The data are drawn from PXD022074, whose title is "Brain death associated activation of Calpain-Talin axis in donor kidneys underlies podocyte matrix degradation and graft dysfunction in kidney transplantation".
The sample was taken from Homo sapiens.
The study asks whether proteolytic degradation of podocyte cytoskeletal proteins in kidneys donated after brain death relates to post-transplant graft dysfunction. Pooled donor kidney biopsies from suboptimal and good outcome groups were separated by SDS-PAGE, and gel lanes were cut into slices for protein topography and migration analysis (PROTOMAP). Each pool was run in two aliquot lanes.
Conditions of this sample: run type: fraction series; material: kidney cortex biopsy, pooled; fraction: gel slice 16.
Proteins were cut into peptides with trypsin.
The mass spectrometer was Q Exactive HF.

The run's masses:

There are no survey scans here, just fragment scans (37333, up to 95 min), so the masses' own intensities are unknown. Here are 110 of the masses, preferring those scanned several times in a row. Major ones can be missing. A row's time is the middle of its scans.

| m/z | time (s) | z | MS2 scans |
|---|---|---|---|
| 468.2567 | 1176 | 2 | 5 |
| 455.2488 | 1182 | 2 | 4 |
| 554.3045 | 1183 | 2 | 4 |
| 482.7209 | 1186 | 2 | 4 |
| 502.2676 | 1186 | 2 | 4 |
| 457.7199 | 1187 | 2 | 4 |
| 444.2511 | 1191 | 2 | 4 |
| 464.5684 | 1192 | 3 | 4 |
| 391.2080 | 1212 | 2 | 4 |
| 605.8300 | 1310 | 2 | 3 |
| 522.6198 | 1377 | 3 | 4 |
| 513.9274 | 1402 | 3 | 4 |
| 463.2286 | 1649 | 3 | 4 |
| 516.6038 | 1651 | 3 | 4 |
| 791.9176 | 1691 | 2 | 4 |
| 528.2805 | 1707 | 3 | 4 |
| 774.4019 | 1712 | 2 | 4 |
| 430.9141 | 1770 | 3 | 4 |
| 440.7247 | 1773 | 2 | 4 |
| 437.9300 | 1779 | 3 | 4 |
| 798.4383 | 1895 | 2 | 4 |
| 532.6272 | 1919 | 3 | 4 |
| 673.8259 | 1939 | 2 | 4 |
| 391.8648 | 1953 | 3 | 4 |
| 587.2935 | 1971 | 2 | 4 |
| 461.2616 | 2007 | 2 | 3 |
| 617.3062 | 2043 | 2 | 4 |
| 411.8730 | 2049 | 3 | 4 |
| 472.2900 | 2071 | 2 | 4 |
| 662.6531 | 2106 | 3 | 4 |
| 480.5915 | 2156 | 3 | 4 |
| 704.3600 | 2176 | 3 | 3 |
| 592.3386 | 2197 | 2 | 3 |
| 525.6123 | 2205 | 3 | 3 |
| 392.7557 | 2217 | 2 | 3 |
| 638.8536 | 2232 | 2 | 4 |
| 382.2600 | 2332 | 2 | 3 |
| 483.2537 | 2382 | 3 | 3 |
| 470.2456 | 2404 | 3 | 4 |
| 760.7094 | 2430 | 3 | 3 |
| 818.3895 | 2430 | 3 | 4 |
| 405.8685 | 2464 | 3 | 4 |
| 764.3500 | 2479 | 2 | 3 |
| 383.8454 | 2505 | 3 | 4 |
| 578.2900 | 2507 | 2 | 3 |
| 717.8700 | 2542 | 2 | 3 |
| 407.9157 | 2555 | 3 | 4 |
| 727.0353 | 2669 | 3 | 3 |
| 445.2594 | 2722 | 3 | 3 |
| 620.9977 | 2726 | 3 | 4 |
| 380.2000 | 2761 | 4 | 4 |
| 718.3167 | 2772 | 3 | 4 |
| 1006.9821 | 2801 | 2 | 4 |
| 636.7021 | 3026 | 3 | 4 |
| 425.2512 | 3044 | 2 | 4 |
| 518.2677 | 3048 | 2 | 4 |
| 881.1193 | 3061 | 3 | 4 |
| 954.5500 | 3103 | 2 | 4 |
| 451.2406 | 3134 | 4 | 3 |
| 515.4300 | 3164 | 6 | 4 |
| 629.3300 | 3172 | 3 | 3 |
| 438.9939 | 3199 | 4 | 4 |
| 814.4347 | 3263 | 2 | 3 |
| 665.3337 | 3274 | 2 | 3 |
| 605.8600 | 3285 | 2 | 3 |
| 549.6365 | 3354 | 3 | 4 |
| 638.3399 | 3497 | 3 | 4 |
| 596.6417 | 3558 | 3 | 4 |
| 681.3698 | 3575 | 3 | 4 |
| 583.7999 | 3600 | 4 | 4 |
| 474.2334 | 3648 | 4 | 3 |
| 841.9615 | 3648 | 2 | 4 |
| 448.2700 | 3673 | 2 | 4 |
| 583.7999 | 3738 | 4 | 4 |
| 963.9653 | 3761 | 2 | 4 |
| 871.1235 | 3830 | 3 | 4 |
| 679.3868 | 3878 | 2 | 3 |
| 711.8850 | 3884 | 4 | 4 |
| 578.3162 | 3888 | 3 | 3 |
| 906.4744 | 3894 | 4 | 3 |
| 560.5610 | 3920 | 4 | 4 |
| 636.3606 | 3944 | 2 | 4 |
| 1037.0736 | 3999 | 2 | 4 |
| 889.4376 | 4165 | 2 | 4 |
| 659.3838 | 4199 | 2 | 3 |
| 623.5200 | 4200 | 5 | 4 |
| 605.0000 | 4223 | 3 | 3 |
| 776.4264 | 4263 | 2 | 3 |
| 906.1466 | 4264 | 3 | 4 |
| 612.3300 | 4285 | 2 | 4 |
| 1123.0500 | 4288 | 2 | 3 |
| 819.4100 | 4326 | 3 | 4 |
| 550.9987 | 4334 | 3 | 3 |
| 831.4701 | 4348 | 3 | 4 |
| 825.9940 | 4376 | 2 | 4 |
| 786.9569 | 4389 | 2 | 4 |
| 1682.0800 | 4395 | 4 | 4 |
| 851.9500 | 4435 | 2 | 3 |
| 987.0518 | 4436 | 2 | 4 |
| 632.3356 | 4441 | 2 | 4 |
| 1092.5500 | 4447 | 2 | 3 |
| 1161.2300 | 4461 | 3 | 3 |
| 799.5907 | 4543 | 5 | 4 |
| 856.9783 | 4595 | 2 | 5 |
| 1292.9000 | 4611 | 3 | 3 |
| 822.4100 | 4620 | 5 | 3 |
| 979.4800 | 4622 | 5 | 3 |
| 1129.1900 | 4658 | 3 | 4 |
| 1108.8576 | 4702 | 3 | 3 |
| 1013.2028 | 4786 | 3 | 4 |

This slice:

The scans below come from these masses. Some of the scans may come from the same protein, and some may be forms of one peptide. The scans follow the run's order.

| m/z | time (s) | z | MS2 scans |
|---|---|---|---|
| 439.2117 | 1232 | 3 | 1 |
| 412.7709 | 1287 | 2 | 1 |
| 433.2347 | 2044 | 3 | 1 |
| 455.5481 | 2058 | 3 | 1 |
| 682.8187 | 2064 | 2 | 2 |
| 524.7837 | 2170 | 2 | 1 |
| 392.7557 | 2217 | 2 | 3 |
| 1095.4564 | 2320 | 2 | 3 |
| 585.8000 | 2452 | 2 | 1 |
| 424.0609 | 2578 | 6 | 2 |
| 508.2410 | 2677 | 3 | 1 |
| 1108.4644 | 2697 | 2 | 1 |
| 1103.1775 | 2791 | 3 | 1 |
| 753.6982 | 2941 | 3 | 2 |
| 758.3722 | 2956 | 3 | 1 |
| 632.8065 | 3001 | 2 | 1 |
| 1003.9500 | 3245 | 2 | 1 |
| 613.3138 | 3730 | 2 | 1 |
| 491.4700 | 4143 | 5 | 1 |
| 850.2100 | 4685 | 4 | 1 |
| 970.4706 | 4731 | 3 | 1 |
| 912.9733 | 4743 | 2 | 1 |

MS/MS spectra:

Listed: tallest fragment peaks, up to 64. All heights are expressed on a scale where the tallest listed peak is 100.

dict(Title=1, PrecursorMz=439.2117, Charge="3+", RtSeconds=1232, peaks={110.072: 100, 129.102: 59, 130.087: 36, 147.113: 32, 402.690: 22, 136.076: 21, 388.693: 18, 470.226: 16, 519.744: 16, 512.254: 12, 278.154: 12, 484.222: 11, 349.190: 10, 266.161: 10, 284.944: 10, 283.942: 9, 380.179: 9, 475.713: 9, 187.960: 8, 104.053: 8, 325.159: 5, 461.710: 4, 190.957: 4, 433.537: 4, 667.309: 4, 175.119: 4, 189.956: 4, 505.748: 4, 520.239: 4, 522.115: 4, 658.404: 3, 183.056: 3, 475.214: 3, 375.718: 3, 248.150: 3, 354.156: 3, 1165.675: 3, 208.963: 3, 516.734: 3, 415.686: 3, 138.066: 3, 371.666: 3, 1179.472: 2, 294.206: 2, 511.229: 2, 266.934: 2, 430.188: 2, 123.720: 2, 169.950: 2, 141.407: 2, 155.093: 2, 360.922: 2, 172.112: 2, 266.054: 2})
Potential peptides:
  HKETGNHYAMK [99%]
Protein: cAMP-dependent protein kinase catalytic subunit alpha (PRKACA, P17612)
Fragment matches: Imm-H (110.072); y1-H2O+ (129.102); y1-NH3+ (130.087); y1+ (147.113); b7++ (402.690); Imm-Y (136.076); b9++ (519.744); y4+ (512.254); y2+ (278.154); b8++ (484.222); y3+ (349.190); b2+ (266.161); b8-NH3++ (475.713); Imm-M (104.053); y5++ (325.159); parent-NH3+++ (433.537); b6+ (667.309); b8-H2O++ (475.214); b2-H2O+ (248.150); y9-H2O++ (516.734); b9-NH3++ (511.229)

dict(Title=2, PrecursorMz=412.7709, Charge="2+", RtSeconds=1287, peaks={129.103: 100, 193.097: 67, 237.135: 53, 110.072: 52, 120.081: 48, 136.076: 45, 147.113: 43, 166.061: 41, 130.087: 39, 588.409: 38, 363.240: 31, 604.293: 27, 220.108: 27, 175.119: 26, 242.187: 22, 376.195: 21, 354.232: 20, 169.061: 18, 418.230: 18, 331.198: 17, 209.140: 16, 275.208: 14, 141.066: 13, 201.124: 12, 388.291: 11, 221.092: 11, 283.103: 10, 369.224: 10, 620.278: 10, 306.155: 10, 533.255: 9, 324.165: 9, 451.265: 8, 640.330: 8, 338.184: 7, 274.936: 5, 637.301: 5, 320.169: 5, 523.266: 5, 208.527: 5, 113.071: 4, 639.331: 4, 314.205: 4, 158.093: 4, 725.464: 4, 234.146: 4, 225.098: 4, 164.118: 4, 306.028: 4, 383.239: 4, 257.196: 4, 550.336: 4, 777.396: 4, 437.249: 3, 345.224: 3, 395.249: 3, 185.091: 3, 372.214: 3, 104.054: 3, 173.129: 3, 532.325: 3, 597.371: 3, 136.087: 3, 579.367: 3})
Potential peptides:
  VHSILKK [99%]
Protein: Arginase-2, mitochondrial (ARG2, P78540)
Fragment matches: y1-H2O+ (129.103); b2+ (237.135); Imm-H (110.072); y1+ (147.113); y1-NH3+ (130.087); y5+ (588.409); y6++ (363.240); y6-H2O++ (354.232); a2+ (209.140); y2+ (275.208); y3+ (388.291); b3-H2O+ (306.155); b3+ (324.165); int. HSIL (451.265); int. HSI (338.184); int. HSI-H2O (320.169); int. SIL (314.205); y6+ (725.464); y2-H2O+ (257.196); b5+ (550.336); b4+ (437.249); b5-H2O+ (532.325)

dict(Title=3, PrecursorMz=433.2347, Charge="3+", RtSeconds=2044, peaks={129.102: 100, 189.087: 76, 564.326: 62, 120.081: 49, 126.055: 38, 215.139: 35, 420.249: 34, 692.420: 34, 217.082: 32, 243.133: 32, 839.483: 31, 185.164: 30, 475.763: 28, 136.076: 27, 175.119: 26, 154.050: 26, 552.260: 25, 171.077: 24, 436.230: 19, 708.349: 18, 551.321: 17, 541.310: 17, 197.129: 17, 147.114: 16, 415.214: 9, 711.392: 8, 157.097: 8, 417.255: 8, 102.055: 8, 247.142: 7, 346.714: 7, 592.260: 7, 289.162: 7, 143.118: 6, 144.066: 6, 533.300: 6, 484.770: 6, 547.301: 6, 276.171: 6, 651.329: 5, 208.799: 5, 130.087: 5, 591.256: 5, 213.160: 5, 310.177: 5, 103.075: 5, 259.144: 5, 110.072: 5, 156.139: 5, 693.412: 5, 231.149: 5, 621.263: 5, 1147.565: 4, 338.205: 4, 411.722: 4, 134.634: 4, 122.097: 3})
Potential peptides:
  SELEFKFNRK [99%]
Protein: N-acetylneuraminate-9-phosphate synthase (NANS, Q9NR45)
Fragment matches: y1-H2O+ (129.102); a2+ (189.087); y4+ (564.326); Imm-F (120.081); int. EL-CO (215.139); y6++ (420.249); y5+ (692.420); b2+ (217.082); int. EL (243.133); y6+ (839.483); y7-H2O++ (475.763); y8++ (541.310); y1+ (147.114); y3+ (417.255); Imm-E (102.055); y5++ (346.714); y7++ (484.770); y4-NH3+ (547.301); int. FK (276.171); y1-NH3+ (130.087)

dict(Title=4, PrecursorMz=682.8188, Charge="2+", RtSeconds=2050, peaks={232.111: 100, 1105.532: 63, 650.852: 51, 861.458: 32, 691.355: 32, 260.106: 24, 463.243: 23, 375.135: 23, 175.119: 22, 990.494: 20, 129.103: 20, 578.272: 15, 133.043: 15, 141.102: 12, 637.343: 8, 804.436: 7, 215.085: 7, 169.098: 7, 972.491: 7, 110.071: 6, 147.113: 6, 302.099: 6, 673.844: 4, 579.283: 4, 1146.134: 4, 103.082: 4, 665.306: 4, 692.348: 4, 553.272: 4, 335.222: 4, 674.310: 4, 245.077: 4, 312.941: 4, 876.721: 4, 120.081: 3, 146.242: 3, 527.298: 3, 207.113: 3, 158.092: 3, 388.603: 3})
Potential peptides:
  C[Carbamidomethyl]VDEGLLDC[Carbamidomethyl]KR [99%]
Protein: Guanidino acid hydrolase, mitochondrial (AGMAT, Q9BSE5)
Fragment matches: a2+ (232.111); y9+ (1105.532); y7+ (861.458); y5+ (691.355); b2+ (260.106); y3+ (463.243); b3+ (375.135); y1+ (175.119); y8+ (990.494); y4+ (578.272); a1+ (133.043); y6+ (804.436); y8-H2O+ (972.491); int. DEG (302.099); y9++ (553.272); parent-NH3++ (674.310); int. DE (245.077); y1-NH3+ (158.092)

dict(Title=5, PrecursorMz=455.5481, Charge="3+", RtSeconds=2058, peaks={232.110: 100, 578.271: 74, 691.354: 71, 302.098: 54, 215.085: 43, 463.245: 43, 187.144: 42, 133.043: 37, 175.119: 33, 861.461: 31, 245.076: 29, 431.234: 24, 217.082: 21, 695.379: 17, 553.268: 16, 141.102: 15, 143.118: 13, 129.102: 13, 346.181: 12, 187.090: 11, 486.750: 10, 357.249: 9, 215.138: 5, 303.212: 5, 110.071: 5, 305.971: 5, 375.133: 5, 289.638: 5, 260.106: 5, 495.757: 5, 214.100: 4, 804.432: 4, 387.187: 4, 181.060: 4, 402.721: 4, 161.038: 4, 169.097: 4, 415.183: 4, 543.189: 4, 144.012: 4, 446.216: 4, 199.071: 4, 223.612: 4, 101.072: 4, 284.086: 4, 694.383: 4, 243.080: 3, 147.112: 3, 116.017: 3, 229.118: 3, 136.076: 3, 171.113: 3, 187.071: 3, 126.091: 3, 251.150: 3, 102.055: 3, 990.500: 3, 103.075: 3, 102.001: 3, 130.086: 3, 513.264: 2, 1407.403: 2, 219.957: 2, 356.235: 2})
Same neutral mass as scan 4, in a different charge state and at about the same time. Recurring here: scan 4's y1+, y3+, y4+, y5+, y6+, y7+, y8+ and y9++.
Potential peptides:
  C[Carbamidomethyl]VDEGLLDC[Carbamidomethyl]KR [99%]
Protein: Guanidino acid hydrolase, mitochondrial (AGMAT, Q9BSE5)
Fragment matches: a2+ (232.110); y4+ (578.271); y5+ (691.354); int. DEG (302.098); y3+ (463.245); a1+ (133.043); y1+ (175.119); y7+ (861.461); int. DE (245.076); y7++ (431.234); int. DE-CO (217.082); y9++ (553.268); int. GL-CO (143.118); y5++ (346.181); y8-H2O++ (486.750); y2+ (303.212); b3+ (375.133); y4++ (289.638); b2+ (260.106); y8++ (495.757); y6+ (804.432); y6++ (402.721); int. DEGL (415.183); b5-H2O+ (543.189); y3-NH3+ (446.216); y3-NH3++ (223.612); int. DEG-H2O (284.086); int. LD (229.118); int. GL (171.113); int. EG (187.071); Imm-E (102.055); y8+ (990.500)

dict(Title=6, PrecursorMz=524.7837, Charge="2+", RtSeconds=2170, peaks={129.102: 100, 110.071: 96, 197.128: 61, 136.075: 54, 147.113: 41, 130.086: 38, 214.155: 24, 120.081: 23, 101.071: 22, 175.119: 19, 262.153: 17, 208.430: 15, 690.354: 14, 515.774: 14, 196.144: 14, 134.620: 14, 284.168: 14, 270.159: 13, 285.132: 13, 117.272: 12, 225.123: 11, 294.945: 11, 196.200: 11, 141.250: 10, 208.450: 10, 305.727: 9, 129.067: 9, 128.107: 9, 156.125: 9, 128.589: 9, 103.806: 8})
Potential peptides: none found

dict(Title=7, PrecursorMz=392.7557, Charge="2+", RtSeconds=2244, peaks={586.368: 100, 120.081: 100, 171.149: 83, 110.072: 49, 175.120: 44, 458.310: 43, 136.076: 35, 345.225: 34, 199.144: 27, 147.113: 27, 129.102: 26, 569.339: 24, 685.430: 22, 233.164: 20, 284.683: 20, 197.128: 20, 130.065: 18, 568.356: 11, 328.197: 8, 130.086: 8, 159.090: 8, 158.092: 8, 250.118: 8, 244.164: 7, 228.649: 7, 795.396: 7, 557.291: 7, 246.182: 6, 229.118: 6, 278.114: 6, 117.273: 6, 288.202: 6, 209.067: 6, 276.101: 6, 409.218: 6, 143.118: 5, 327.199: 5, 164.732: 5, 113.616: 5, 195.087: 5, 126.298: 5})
Potential peptides:
  VVQIGIR [99%]
Protein: Guanidino acid hydrolase, mitochondrial (AGMAT, Q9BSE5)
Fragment matches: y5+ (586.368); a2+ (171.149); y1+ (175.120); y4+ (458.310); y3+ (345.225); b2+ (199.144); y5-NH3+ (569.339); y6+ (685.430); y3-NH3+ (328.197); y1-NH3+ (158.092); y2+ (288.202); b3+ (327.199)

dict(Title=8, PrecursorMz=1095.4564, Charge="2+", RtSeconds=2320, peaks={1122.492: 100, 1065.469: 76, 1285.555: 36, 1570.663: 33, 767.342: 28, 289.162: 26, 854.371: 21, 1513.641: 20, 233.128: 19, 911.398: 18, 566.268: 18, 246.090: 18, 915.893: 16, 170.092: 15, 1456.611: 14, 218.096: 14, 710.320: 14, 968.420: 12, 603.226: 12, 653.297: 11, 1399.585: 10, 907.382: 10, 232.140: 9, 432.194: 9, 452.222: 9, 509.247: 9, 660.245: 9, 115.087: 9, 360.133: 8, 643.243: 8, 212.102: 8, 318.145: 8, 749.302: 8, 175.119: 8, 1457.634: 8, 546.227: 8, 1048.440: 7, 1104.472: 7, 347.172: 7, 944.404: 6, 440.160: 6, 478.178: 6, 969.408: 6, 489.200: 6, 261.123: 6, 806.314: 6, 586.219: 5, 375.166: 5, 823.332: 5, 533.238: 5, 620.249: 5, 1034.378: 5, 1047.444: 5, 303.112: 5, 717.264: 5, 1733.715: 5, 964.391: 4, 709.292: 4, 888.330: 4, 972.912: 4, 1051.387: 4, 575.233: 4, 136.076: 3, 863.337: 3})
Potential peptides:
  NMGGPYGGGNYGPGGSGGSGGYGGR [99%]
Protein: Heterogeneous nuclear ribonucleoproteins A2/B1 (HNRNPA2B1, P22626)
Fragment matches: y14+ (1122.492); y13+ (1065.469); y15+ (1285.555); y19+ (1570.663); y9+ (767.342); y3+ (289.162); y10+ (854.371); y18+ (1513.641); int. PY-CO (233.128); y11+ (911.398); y6+ (566.268); b2+ (246.090); y21++ (915.893); y17+ (1456.611); a2+ (218.096); y8+ (710.320); y12+ (968.420); b6-NH3+ (603.226); y7+ (653.297); y16+ (1399.585); y21-NH3++ (907.382); y2+ (232.140); y4+ (452.222); y5+ (509.247); b7-NH3+ (660.245); b4+ (360.133); int. GGP (212.102); int. GPY (318.145); y1+ (175.119); int. PYGGGN (546.227); y13-NH3+ (1048.440); y14-H2O+ (1104.472); y22++ (944.404); b5-NH3+ (440.160); int. PY (261.123); int. GGPY (375.166); y13++ (533.238); b6+ (620.249); b3+ (303.112); b8-NH3+ (717.264); y20+ (1733.715); y23-NH3++ (964.391); b10-NH3+ (888.330); y23++ (972.912); b11-NH3+ (1051.387); Imm-Y (136.076)

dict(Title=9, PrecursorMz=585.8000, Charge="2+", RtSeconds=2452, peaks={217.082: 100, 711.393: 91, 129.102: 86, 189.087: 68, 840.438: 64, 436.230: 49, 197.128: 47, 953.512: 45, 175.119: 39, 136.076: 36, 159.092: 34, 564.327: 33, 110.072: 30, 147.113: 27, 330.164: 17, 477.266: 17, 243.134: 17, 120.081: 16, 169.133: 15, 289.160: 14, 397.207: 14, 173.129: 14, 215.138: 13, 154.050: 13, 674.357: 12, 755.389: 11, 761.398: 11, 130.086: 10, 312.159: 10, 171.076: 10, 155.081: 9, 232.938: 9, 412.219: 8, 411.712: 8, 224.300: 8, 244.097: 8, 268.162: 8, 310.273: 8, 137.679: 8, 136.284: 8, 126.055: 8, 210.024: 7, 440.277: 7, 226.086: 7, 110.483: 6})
Potential peptides:
  SELEFKFNR picked at isotope +1 [99%]
Protein: N-acetylneuraminate-9-phosphate synthase (NANS, Q9NR45)
Fragment matches: b2+ (217.082); y5+ (711.393); a2+ (189.087); y6+ (840.438); y3+ (436.230); y7+ (953.512); y1+ (175.119); y4+ (564.327); b3+ (330.164); y7++ (477.266); int. EL (243.134); Imm-F (120.081); y2+ (289.160); int. EL-CO (215.138); b3-H2O+ (312.159); y6-H2O++ (411.712)

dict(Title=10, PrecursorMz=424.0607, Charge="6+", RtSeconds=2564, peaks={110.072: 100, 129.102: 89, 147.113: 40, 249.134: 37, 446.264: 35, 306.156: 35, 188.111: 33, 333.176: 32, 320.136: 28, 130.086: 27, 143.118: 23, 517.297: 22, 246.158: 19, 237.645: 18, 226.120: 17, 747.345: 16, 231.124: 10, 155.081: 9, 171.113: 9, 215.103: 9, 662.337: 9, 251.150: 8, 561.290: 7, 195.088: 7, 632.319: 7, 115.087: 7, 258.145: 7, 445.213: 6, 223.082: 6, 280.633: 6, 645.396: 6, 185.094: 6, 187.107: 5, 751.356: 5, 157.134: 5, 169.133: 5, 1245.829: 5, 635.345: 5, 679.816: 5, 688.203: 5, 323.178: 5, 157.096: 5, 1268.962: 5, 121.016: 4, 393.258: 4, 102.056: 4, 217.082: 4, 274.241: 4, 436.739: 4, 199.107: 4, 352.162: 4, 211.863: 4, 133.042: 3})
Potential peptides:
  KHGPVGLLHVDAHTDTTDKALGEK [90%]
Protein: Guanidino acid hydrolase, mitochondrial (AGMAT, Q9BSE5)
Fragment matches: Imm-H (110.072); y1-H2O+ (129.102); y1+ (147.113); b2-NH3+ (249.134); y4+ (446.264); b3-NH3+ (306.156); y3+ (333.176); y1-NH3+ (130.086); int. GL-CO (143.118); y5+ (517.297); int. GP (155.081); int. GL (171.113); int. VD (215.103); b5-H2O++ (251.150); int. HG (195.088); b18+++ (632.319); y2-H2O+ (258.145); y6+ (645.396); int. VD-CO (187.107); y14++ (751.356); b3+ (323.178); int. VG (157.096); Imm-E (102.056); int. TD (217.082); int. HVD (352.162)

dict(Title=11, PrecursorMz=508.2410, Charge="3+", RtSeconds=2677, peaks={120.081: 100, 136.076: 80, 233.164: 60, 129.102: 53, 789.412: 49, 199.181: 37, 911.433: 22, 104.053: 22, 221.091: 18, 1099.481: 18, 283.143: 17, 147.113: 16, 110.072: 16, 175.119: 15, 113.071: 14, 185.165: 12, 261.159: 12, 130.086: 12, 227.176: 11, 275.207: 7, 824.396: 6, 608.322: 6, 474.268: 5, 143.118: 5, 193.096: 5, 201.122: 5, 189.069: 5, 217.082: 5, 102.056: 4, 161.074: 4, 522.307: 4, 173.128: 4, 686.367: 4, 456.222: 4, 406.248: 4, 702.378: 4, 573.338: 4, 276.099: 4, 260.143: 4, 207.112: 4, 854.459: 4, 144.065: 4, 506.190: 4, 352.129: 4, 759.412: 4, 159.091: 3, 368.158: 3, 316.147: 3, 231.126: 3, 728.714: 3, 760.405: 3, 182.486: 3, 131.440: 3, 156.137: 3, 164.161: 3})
Potential peptides:
  LFYGMSSEMAMKK [99%]
Protein: GMP reductase 2 (GMPR2, Q9P2T1)
Fragment matches: Imm-F (120.081); Imm-Y (136.076); a2+ (233.164); y1-H2O+ (129.102); y8+ (911.433); Imm-M (104.053); int. YG (221.091); y10+ (1099.481); y1+ (147.113); b2+ (261.159); y1-NH3+ (130.086); y2+ (275.207); y7+ (824.396); y5+ (608.322); int. YG-CO (193.096); int. GM (189.069); int. SE (217.082); Imm-E (102.056); int. GM-CO (161.074); y8++ (456.222); y3+ (406.248); int. GMS (276.099); int. MK (260.143); int. YGM (352.129); int. FYG (368.158)

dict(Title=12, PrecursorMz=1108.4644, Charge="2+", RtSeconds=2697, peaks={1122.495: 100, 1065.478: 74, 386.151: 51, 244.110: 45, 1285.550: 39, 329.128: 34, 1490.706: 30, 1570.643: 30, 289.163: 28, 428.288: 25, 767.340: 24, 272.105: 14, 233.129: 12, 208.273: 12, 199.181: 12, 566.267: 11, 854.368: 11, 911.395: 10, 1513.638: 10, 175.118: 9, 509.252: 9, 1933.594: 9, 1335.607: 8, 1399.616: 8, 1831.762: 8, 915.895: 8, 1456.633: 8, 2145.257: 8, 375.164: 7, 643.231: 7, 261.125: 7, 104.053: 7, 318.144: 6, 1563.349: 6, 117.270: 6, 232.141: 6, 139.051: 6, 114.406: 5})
Against scan 8, the neutral mass is about 26.02 Da heavier. Shared peaks include scan 8's y11+, y13+, y14+, y15+, y17+, y18+, y19+ and y21++. Moved by the same mass: that scan's b2+ to 272.105, b3+ to 329.128, b4+ to 386.151.
Potential peptides:
  [Delta:H(2)C(2)]-NMGGPYGGGNYGPGGSGGSGGYGGR [90%]
Protein: Heterogeneous nuclear ribonucleoproteins A2/B1 (HNRNPA2B1, P22626)
Fragment matches: y14+ (1122.495); y13+ (1065.478); b4+ (386.151); a2+ (244.110); y15+ (1285.550); b3+ (329.128); y19+ (1570.643); y3+ (289.163); y9+ (767.340); b2+ (272.105); int. PY-CO (233.129); y6+ (566.267); y10+ (854.368); y11+ (911.395); y18+ (1513.638); y1+ (175.118); y5+ (509.252); y16+ (1399.616); y21++ (915.895); y17+ (1456.633); int. GGPY (375.164); int. PY (261.125); Imm-M (104.053); int. GPY (318.144); y2+ (232.141)

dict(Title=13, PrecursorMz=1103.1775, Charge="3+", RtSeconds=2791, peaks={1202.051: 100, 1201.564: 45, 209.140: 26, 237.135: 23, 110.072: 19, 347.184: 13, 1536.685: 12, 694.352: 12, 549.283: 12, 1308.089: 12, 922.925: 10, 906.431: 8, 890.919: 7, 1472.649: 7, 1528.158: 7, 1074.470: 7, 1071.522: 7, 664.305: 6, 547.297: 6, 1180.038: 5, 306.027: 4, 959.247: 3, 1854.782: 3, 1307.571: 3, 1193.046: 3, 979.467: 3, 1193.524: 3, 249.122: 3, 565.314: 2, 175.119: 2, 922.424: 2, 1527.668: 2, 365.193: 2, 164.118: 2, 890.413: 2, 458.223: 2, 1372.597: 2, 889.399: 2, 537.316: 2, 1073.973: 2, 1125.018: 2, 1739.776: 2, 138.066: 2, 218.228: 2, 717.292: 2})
Potential peptides:
  HVQSLEPDPGTPGSERTEALYYTDDTAMAR [90%]
Protein: ADP-ribosylhydrolase ARH3 (ADPRS, Q9NX46)
Fragment matches: y22++ (1201.564); a2+ (209.140); b2+ (237.135); Imm-H (110.072); b3-H2O+ (347.184); b6+ (694.352); y5+ (549.283); b8+ (906.431); y28-NH3++ isotope (1528.158); y6+ (664.305); b5-H2O+ (547.297); y24++ (1307.571); y22-NH3++ (1193.046); b5+ (565.314); y1+ (175.119); y28-NH3++ (1527.668); b3+ (365.193); int. QSLE (458.223); y12-H2O+ (1372.597); b8-NH3+ (889.399); a5+ (537.316); y19++ (1073.973)

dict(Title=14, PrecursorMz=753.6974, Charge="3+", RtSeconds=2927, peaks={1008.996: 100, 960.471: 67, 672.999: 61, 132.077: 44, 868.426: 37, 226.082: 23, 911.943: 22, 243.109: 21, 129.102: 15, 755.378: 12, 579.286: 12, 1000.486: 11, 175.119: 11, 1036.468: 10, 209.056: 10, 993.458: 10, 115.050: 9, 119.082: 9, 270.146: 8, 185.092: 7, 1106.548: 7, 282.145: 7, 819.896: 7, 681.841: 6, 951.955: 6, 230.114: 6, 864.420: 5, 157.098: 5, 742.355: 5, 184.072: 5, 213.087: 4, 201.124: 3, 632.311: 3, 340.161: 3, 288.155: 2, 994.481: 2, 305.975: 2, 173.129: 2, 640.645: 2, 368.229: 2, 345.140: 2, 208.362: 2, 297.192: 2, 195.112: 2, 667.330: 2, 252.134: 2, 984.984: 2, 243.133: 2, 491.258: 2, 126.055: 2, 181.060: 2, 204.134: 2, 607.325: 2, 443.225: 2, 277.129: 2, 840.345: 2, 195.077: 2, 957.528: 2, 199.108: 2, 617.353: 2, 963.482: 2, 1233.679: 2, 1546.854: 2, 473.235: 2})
Potential peptides:
  NQPPSPEFVARPVGVC[Carbamidomethyl]SMMR [99%]
Protein: Guanidino acid hydrolase, mitochondrial (AGMAT, Q9BSE5)
Fragment matches: y18++ (1008.996); y17++ (960.471); y18+++ (672.999); b16++ (868.426); b2-NH3+ (226.082); b17++ (911.943); b2+ (243.109); int. VG-CO (129.102); y13++ (755.378); y18-NH3++ (1000.486); y1+ (175.119); y9+ (1036.468); int. PS (185.092); int. PPS (282.145); y14++ (819.896); y12++ (681.841); y17-NH3++ (951.955); int. VG (157.098); y11++ (632.311); b3+ (340.161); y17+++ (640.645); int. PP (195.112); y7+ (840.345); int. PEFV (473.235)

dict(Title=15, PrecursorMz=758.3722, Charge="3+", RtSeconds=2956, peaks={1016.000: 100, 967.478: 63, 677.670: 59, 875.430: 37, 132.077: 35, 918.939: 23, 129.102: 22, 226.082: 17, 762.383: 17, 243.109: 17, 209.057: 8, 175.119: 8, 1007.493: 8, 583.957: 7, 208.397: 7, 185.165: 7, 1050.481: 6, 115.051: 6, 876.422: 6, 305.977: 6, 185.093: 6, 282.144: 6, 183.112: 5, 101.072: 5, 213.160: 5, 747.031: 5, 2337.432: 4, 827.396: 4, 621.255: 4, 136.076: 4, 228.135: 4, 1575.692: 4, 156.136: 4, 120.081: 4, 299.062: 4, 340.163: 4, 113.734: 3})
Potential peptides:
  NQPPSPEFVARPVGVC[Propionamide]SMMR [35%]
  anything else [65%]
Protein: Guanidino acid hydrolase, mitochondrial (AGMAT, Q9BSE5), if the peptide is right
Fragment matches: y18++ (1016.000); y17++ (967.478); y18+++ (677.670); b16++ (875.430); b17++ (918.939); b2-NH3+ (226.082); y13++ (762.383); b2+ (243.109); y1+ (175.119); y18-NH3++ (1007.493); y9+ (1050.481); int. PS (185.093); int. PPS (282.144); Imm-Q (101.072); Imm-F (120.081); b3+ (340.163)

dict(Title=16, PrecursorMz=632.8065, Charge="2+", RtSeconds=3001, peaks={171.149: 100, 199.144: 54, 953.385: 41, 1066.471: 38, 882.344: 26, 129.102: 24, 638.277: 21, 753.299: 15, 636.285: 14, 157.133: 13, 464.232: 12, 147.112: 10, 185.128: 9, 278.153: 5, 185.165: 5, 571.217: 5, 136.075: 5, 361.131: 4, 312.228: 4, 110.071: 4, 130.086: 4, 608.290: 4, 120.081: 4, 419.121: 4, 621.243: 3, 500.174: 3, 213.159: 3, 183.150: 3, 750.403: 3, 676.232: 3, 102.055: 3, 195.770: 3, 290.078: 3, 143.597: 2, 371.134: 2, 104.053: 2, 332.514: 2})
Potential peptides:
  VVLAEDC[Propionamide]WMK [90%]
Protein: Guanidino acid hydrolase, mitochondrial (AGMAT, Q9BSE5)
Fragment matches: a2+ (171.149); b2+ (199.144); y7+ (953.385); y8+ (1066.471); y6+ (882.344); y1-H2O+ (129.102); y4+ (638.277); y5+ (753.299); int. LA-CO (157.133); y3+ (464.232); y1+ (147.112); int. LA (185.128); y2+ (278.153); int. VL-CO (185.165); int. C[Propionamide]W (361.131); b3+ (312.228); y1-NH3+ (130.086); int. EDC[Propionamide] (419.121); int. VL (213.159); Imm-E (102.055); int. DC[Propionamide] (290.078); Imm-M (104.053)

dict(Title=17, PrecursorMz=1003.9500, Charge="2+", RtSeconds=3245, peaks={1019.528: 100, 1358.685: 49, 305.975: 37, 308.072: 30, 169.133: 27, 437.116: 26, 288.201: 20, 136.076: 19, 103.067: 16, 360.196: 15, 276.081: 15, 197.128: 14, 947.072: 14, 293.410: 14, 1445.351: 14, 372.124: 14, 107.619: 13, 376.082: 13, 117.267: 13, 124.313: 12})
Potential peptides:
  C[Carbamidomethyl]M[Oxidation]EPDPEIPSAFNSLQR [90%]
Protein: ADP-ribosylhydrolase ARH3 (ADPRS, Q9NX46)
Fragment matches: y9+ (1019.528); y12+ (1358.685); b2+ (308.072); b3+ (437.116)

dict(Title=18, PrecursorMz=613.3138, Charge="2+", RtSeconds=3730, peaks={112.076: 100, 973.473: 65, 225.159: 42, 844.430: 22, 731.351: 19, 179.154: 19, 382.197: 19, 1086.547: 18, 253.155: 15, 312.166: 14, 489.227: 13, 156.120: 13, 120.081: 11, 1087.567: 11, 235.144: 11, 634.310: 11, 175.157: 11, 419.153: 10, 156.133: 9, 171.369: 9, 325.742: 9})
Potential peptides:
  [Acetyl]-PLELELC[Carbamidomethyl]PGR [99%]
Protein: N-acetylneuraminate-9-phosphate synthase (NANS, Q9NR45)
Fragment matches: a1+ (112.076); y8+ (973.473); a2+ (225.159); y7+ (844.430); y6+ (731.351); b3+ (382.197); y9+ (1086.547); b2+ (253.155); y3-NH3+ (312.166); y4+ (489.227); b2-H2O+ (235.144)

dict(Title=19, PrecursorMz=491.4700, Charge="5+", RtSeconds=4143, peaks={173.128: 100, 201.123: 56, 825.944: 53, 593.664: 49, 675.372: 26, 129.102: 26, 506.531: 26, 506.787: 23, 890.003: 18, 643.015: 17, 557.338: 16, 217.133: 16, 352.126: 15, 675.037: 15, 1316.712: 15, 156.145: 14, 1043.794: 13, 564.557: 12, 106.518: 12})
Potential peptides:
  TVEVPFKGDVEHTIRDILGGIR picked at isotope +2 [60%]
  anything else [40%]
Protein: GMP reductase 2 (GMPR2, Q9P2T1), if the peptide is right
Fragment matches: a2+ (173.128); b2+ (201.123); y15++ (825.944); y16+++ (593.664); y18+++ isotope (675.372); y10++ (557.338); y18+++ (675.037)

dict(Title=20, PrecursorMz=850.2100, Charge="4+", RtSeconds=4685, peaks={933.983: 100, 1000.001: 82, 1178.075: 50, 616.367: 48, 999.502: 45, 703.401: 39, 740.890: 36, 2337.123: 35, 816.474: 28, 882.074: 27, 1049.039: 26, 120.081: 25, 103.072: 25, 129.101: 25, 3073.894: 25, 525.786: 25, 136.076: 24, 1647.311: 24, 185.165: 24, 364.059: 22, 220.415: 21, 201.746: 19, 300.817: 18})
Potential peptides:
  KRFPQHTIMAGNVVTGEMVEELILSGADIIK picked at isotope +1 [90%]
Protein: GMP reductase 2 (GMPR2, Q9P2T1)
Fragment matches: b17++ (933.983); b18++ isotope (1000.001); b21++ (1178.075); y6+ (616.367); b18++ (999.502); y7+ (703.401); b13++ (740.890); b21-H2O+ (2337.123); y8+ (816.474); b19++ (1049.039); Imm-F (120.081); y1-H2O+ (129.101)

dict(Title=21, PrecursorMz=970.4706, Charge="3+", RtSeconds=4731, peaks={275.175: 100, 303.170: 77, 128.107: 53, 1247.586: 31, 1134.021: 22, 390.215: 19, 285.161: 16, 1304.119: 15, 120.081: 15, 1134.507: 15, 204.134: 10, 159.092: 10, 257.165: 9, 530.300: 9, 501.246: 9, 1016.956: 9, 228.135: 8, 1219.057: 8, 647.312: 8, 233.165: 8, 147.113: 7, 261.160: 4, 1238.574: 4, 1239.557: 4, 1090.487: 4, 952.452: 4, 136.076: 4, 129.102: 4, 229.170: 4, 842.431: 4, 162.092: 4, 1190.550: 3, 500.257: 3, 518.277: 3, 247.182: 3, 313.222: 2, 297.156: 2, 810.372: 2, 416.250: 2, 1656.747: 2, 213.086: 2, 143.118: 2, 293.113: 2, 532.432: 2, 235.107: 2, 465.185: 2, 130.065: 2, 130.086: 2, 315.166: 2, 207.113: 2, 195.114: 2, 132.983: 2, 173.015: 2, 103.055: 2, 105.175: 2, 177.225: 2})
Potential peptides:
  [Acetyl]-LFIGGLSFETTEESLRNYYEQWGK [80%]
  anything else [20%]
Protein: Heterogeneous nuclear ribonucleoproteins A2/B1 (HNRNPA2B1, P22626), if the peptide is right
Fragment matches: a2+ (275.175); b2+ (303.170); a1+ (128.107); y21++ (1247.586); y18++ (1134.021); y3+ (390.215); b2-H2O+ (285.161); y22++ (1304.119); Imm-F (120.081); y2+ (204.134); Imm-W (159.092); b5+ (530.300); y4-NH3+ (501.246); y16++ (1016.956); int. IGG (228.135); y20++ (1219.057); y5+ (647.312); int. FI-CO (233.165); y1+ (147.113); int. FI (261.160); y21-H2O++ (1238.574); y17++ (1090.487); y15++ (952.452); Imm-Y (136.076); y1-H2O+ (129.102); y19++ (1190.550); y4-H2O+ (500.257); y4+ (518.277); y6+ (810.372); b3+ (416.250); int. YE (293.113); int. SF (235.107); y1-NH3+ (130.086); int. GGLS (315.166); int. SF-CO (207.113)

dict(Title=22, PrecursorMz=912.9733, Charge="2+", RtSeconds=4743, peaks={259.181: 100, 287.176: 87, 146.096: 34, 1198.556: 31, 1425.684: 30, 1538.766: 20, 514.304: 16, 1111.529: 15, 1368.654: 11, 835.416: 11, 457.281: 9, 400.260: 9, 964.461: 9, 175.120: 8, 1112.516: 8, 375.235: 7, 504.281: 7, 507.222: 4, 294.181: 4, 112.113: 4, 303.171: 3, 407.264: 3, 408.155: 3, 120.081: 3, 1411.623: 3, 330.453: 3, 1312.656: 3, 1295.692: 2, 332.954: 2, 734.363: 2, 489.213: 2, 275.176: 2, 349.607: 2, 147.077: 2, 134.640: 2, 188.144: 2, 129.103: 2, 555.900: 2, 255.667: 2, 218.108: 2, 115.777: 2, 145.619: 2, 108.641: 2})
Potential peptides:
  [Delta:H(2)C(2)]-LFIGGLSFETTEESLR [85%]
  anything else [15%]
Protein: Heterogeneous nuclear ribonucleoproteins A2/B1 (HNRNPA2B1, P22626)
Fragment matches: a2+ (259.181); b2+ (287.176); y10+ (1198.556); y13+ (1425.684); y14+ (1538.766); b5+ (514.304); y9+ (1111.529); y12+ (1368.654); y7+ (835.416); b4+ (457.281); b3+ (400.260); y8+ (964.461); y1+ (175.120); y3+ (375.235); y4+ (504.281); a1+ (112.113); Imm-F (120.081); y6+ (734.363)

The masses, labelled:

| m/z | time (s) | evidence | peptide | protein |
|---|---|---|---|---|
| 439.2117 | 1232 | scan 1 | HKETGNHYAMK | PRKACA |
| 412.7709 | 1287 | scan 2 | VHSILKK | ARG2 |
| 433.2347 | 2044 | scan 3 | SELEFKFNRK | NANS |
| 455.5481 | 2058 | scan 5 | C[Carbamidomethyl]VDEGLLDC[Carbamidomethyl]KR | AGMAT |
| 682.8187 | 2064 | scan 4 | C[Carbamidomethyl]VDEGLLDC[Carbamidomethyl]KR | AGMAT |
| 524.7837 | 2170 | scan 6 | unassigned | - |
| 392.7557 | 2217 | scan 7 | VVQIGIR | AGMAT |
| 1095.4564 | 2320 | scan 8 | NMGGPYGGGNYGPGGSGGSGGYGGR | HNRNPA2B1 |
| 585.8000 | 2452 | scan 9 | SELEFKFNR picked at isotope +1 | NANS |
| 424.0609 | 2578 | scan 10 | KHGPVGLLHVDAHTDTTDKALGEK | AGMAT |
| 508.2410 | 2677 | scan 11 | LFYGMSSEMAMKK | GMPR2 |
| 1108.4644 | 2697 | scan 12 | [Delta:H(2)C(2)]-NMGGPYGGGNYGPGGSGGSGGYGGR | HNRNPA2B1 |
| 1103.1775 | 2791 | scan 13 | HVQSLEPDPGTPGSERTEALYYTDDTAMAR | ADPRS |
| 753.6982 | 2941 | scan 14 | NQPPSPEFVARPVGVC[Carbamidomethyl]SMMR | AGMAT |
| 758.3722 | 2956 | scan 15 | NQPPSPEFVARPVGVC[Propionamide]SMMR (only a guess) | AGMAT, if the peptide is right |
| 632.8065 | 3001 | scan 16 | VVLAEDC[Propionamide]WMK | AGMAT |
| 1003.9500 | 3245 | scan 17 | C[Carbamidomethyl]M[Oxidation]EPDPEIPSAFNSLQR | ADPRS |
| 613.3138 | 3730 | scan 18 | [Acetyl]-PLELELC[Carbamidomethyl]PGR | NANS |
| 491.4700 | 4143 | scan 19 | TVEVPFKGDVEHTIRDILGGIR picked at isotope +2 (uncertain) | GMPR2, if the peptide is right |
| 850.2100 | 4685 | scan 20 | KRFPQHTIMAGNVVTGEMVEELILSGADIIK picked at isotope +1 | GMPR2 |
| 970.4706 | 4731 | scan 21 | [Acetyl]-LFIGGLSFETTEESLRNYYEQWGK (uncertain) | HNRNPA2B1, if the peptide is right |
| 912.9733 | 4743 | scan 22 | [Delta:H(2)C(2)]-LFIGGLSFETTEESLR | HNRNPA2B1 |

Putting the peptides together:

- Scans 3, 9 and 18: 3 peptides of N-acetylneuraminate-9-phosphate synthase (NANS, Q9NR45). These scans cover residues 2-11 and 56-65 of its 359 residues.
- Scans 4, 5, 7, 10, 14 and 16: 5 peptides of Guanidino acid hydrolase, mitochondrial (AGMAT, Q9BSE5). These scans cover residues 42-61, 175-198, 208-225 and 244-253 of its 352 residues. Scan 15 may belong here too.
- Scans 8, 12 and 22: 2 peptides of Heterogeneous nuclear ribonucleoproteins A2/B1 (HNRNPA2B1, P22626). These scans cover residues 23-38 and 326-350 of its 353 residues. Scan 21 may belong here too.
- Scans 11 and 20: 2 peptides of GMP reductase 2 (GMPR2, Q9P2T1). These scans cover residues 147-177 and 265-277 of its 348 residues. Scan 19 may belong here too.
- Scans 13 and 17: 2 peptides of ADP-ribosylhydrolase ARH3 (ADPRS, Q9NX46). These scans cover residues 54-83 and 287-303 of its 363 residues.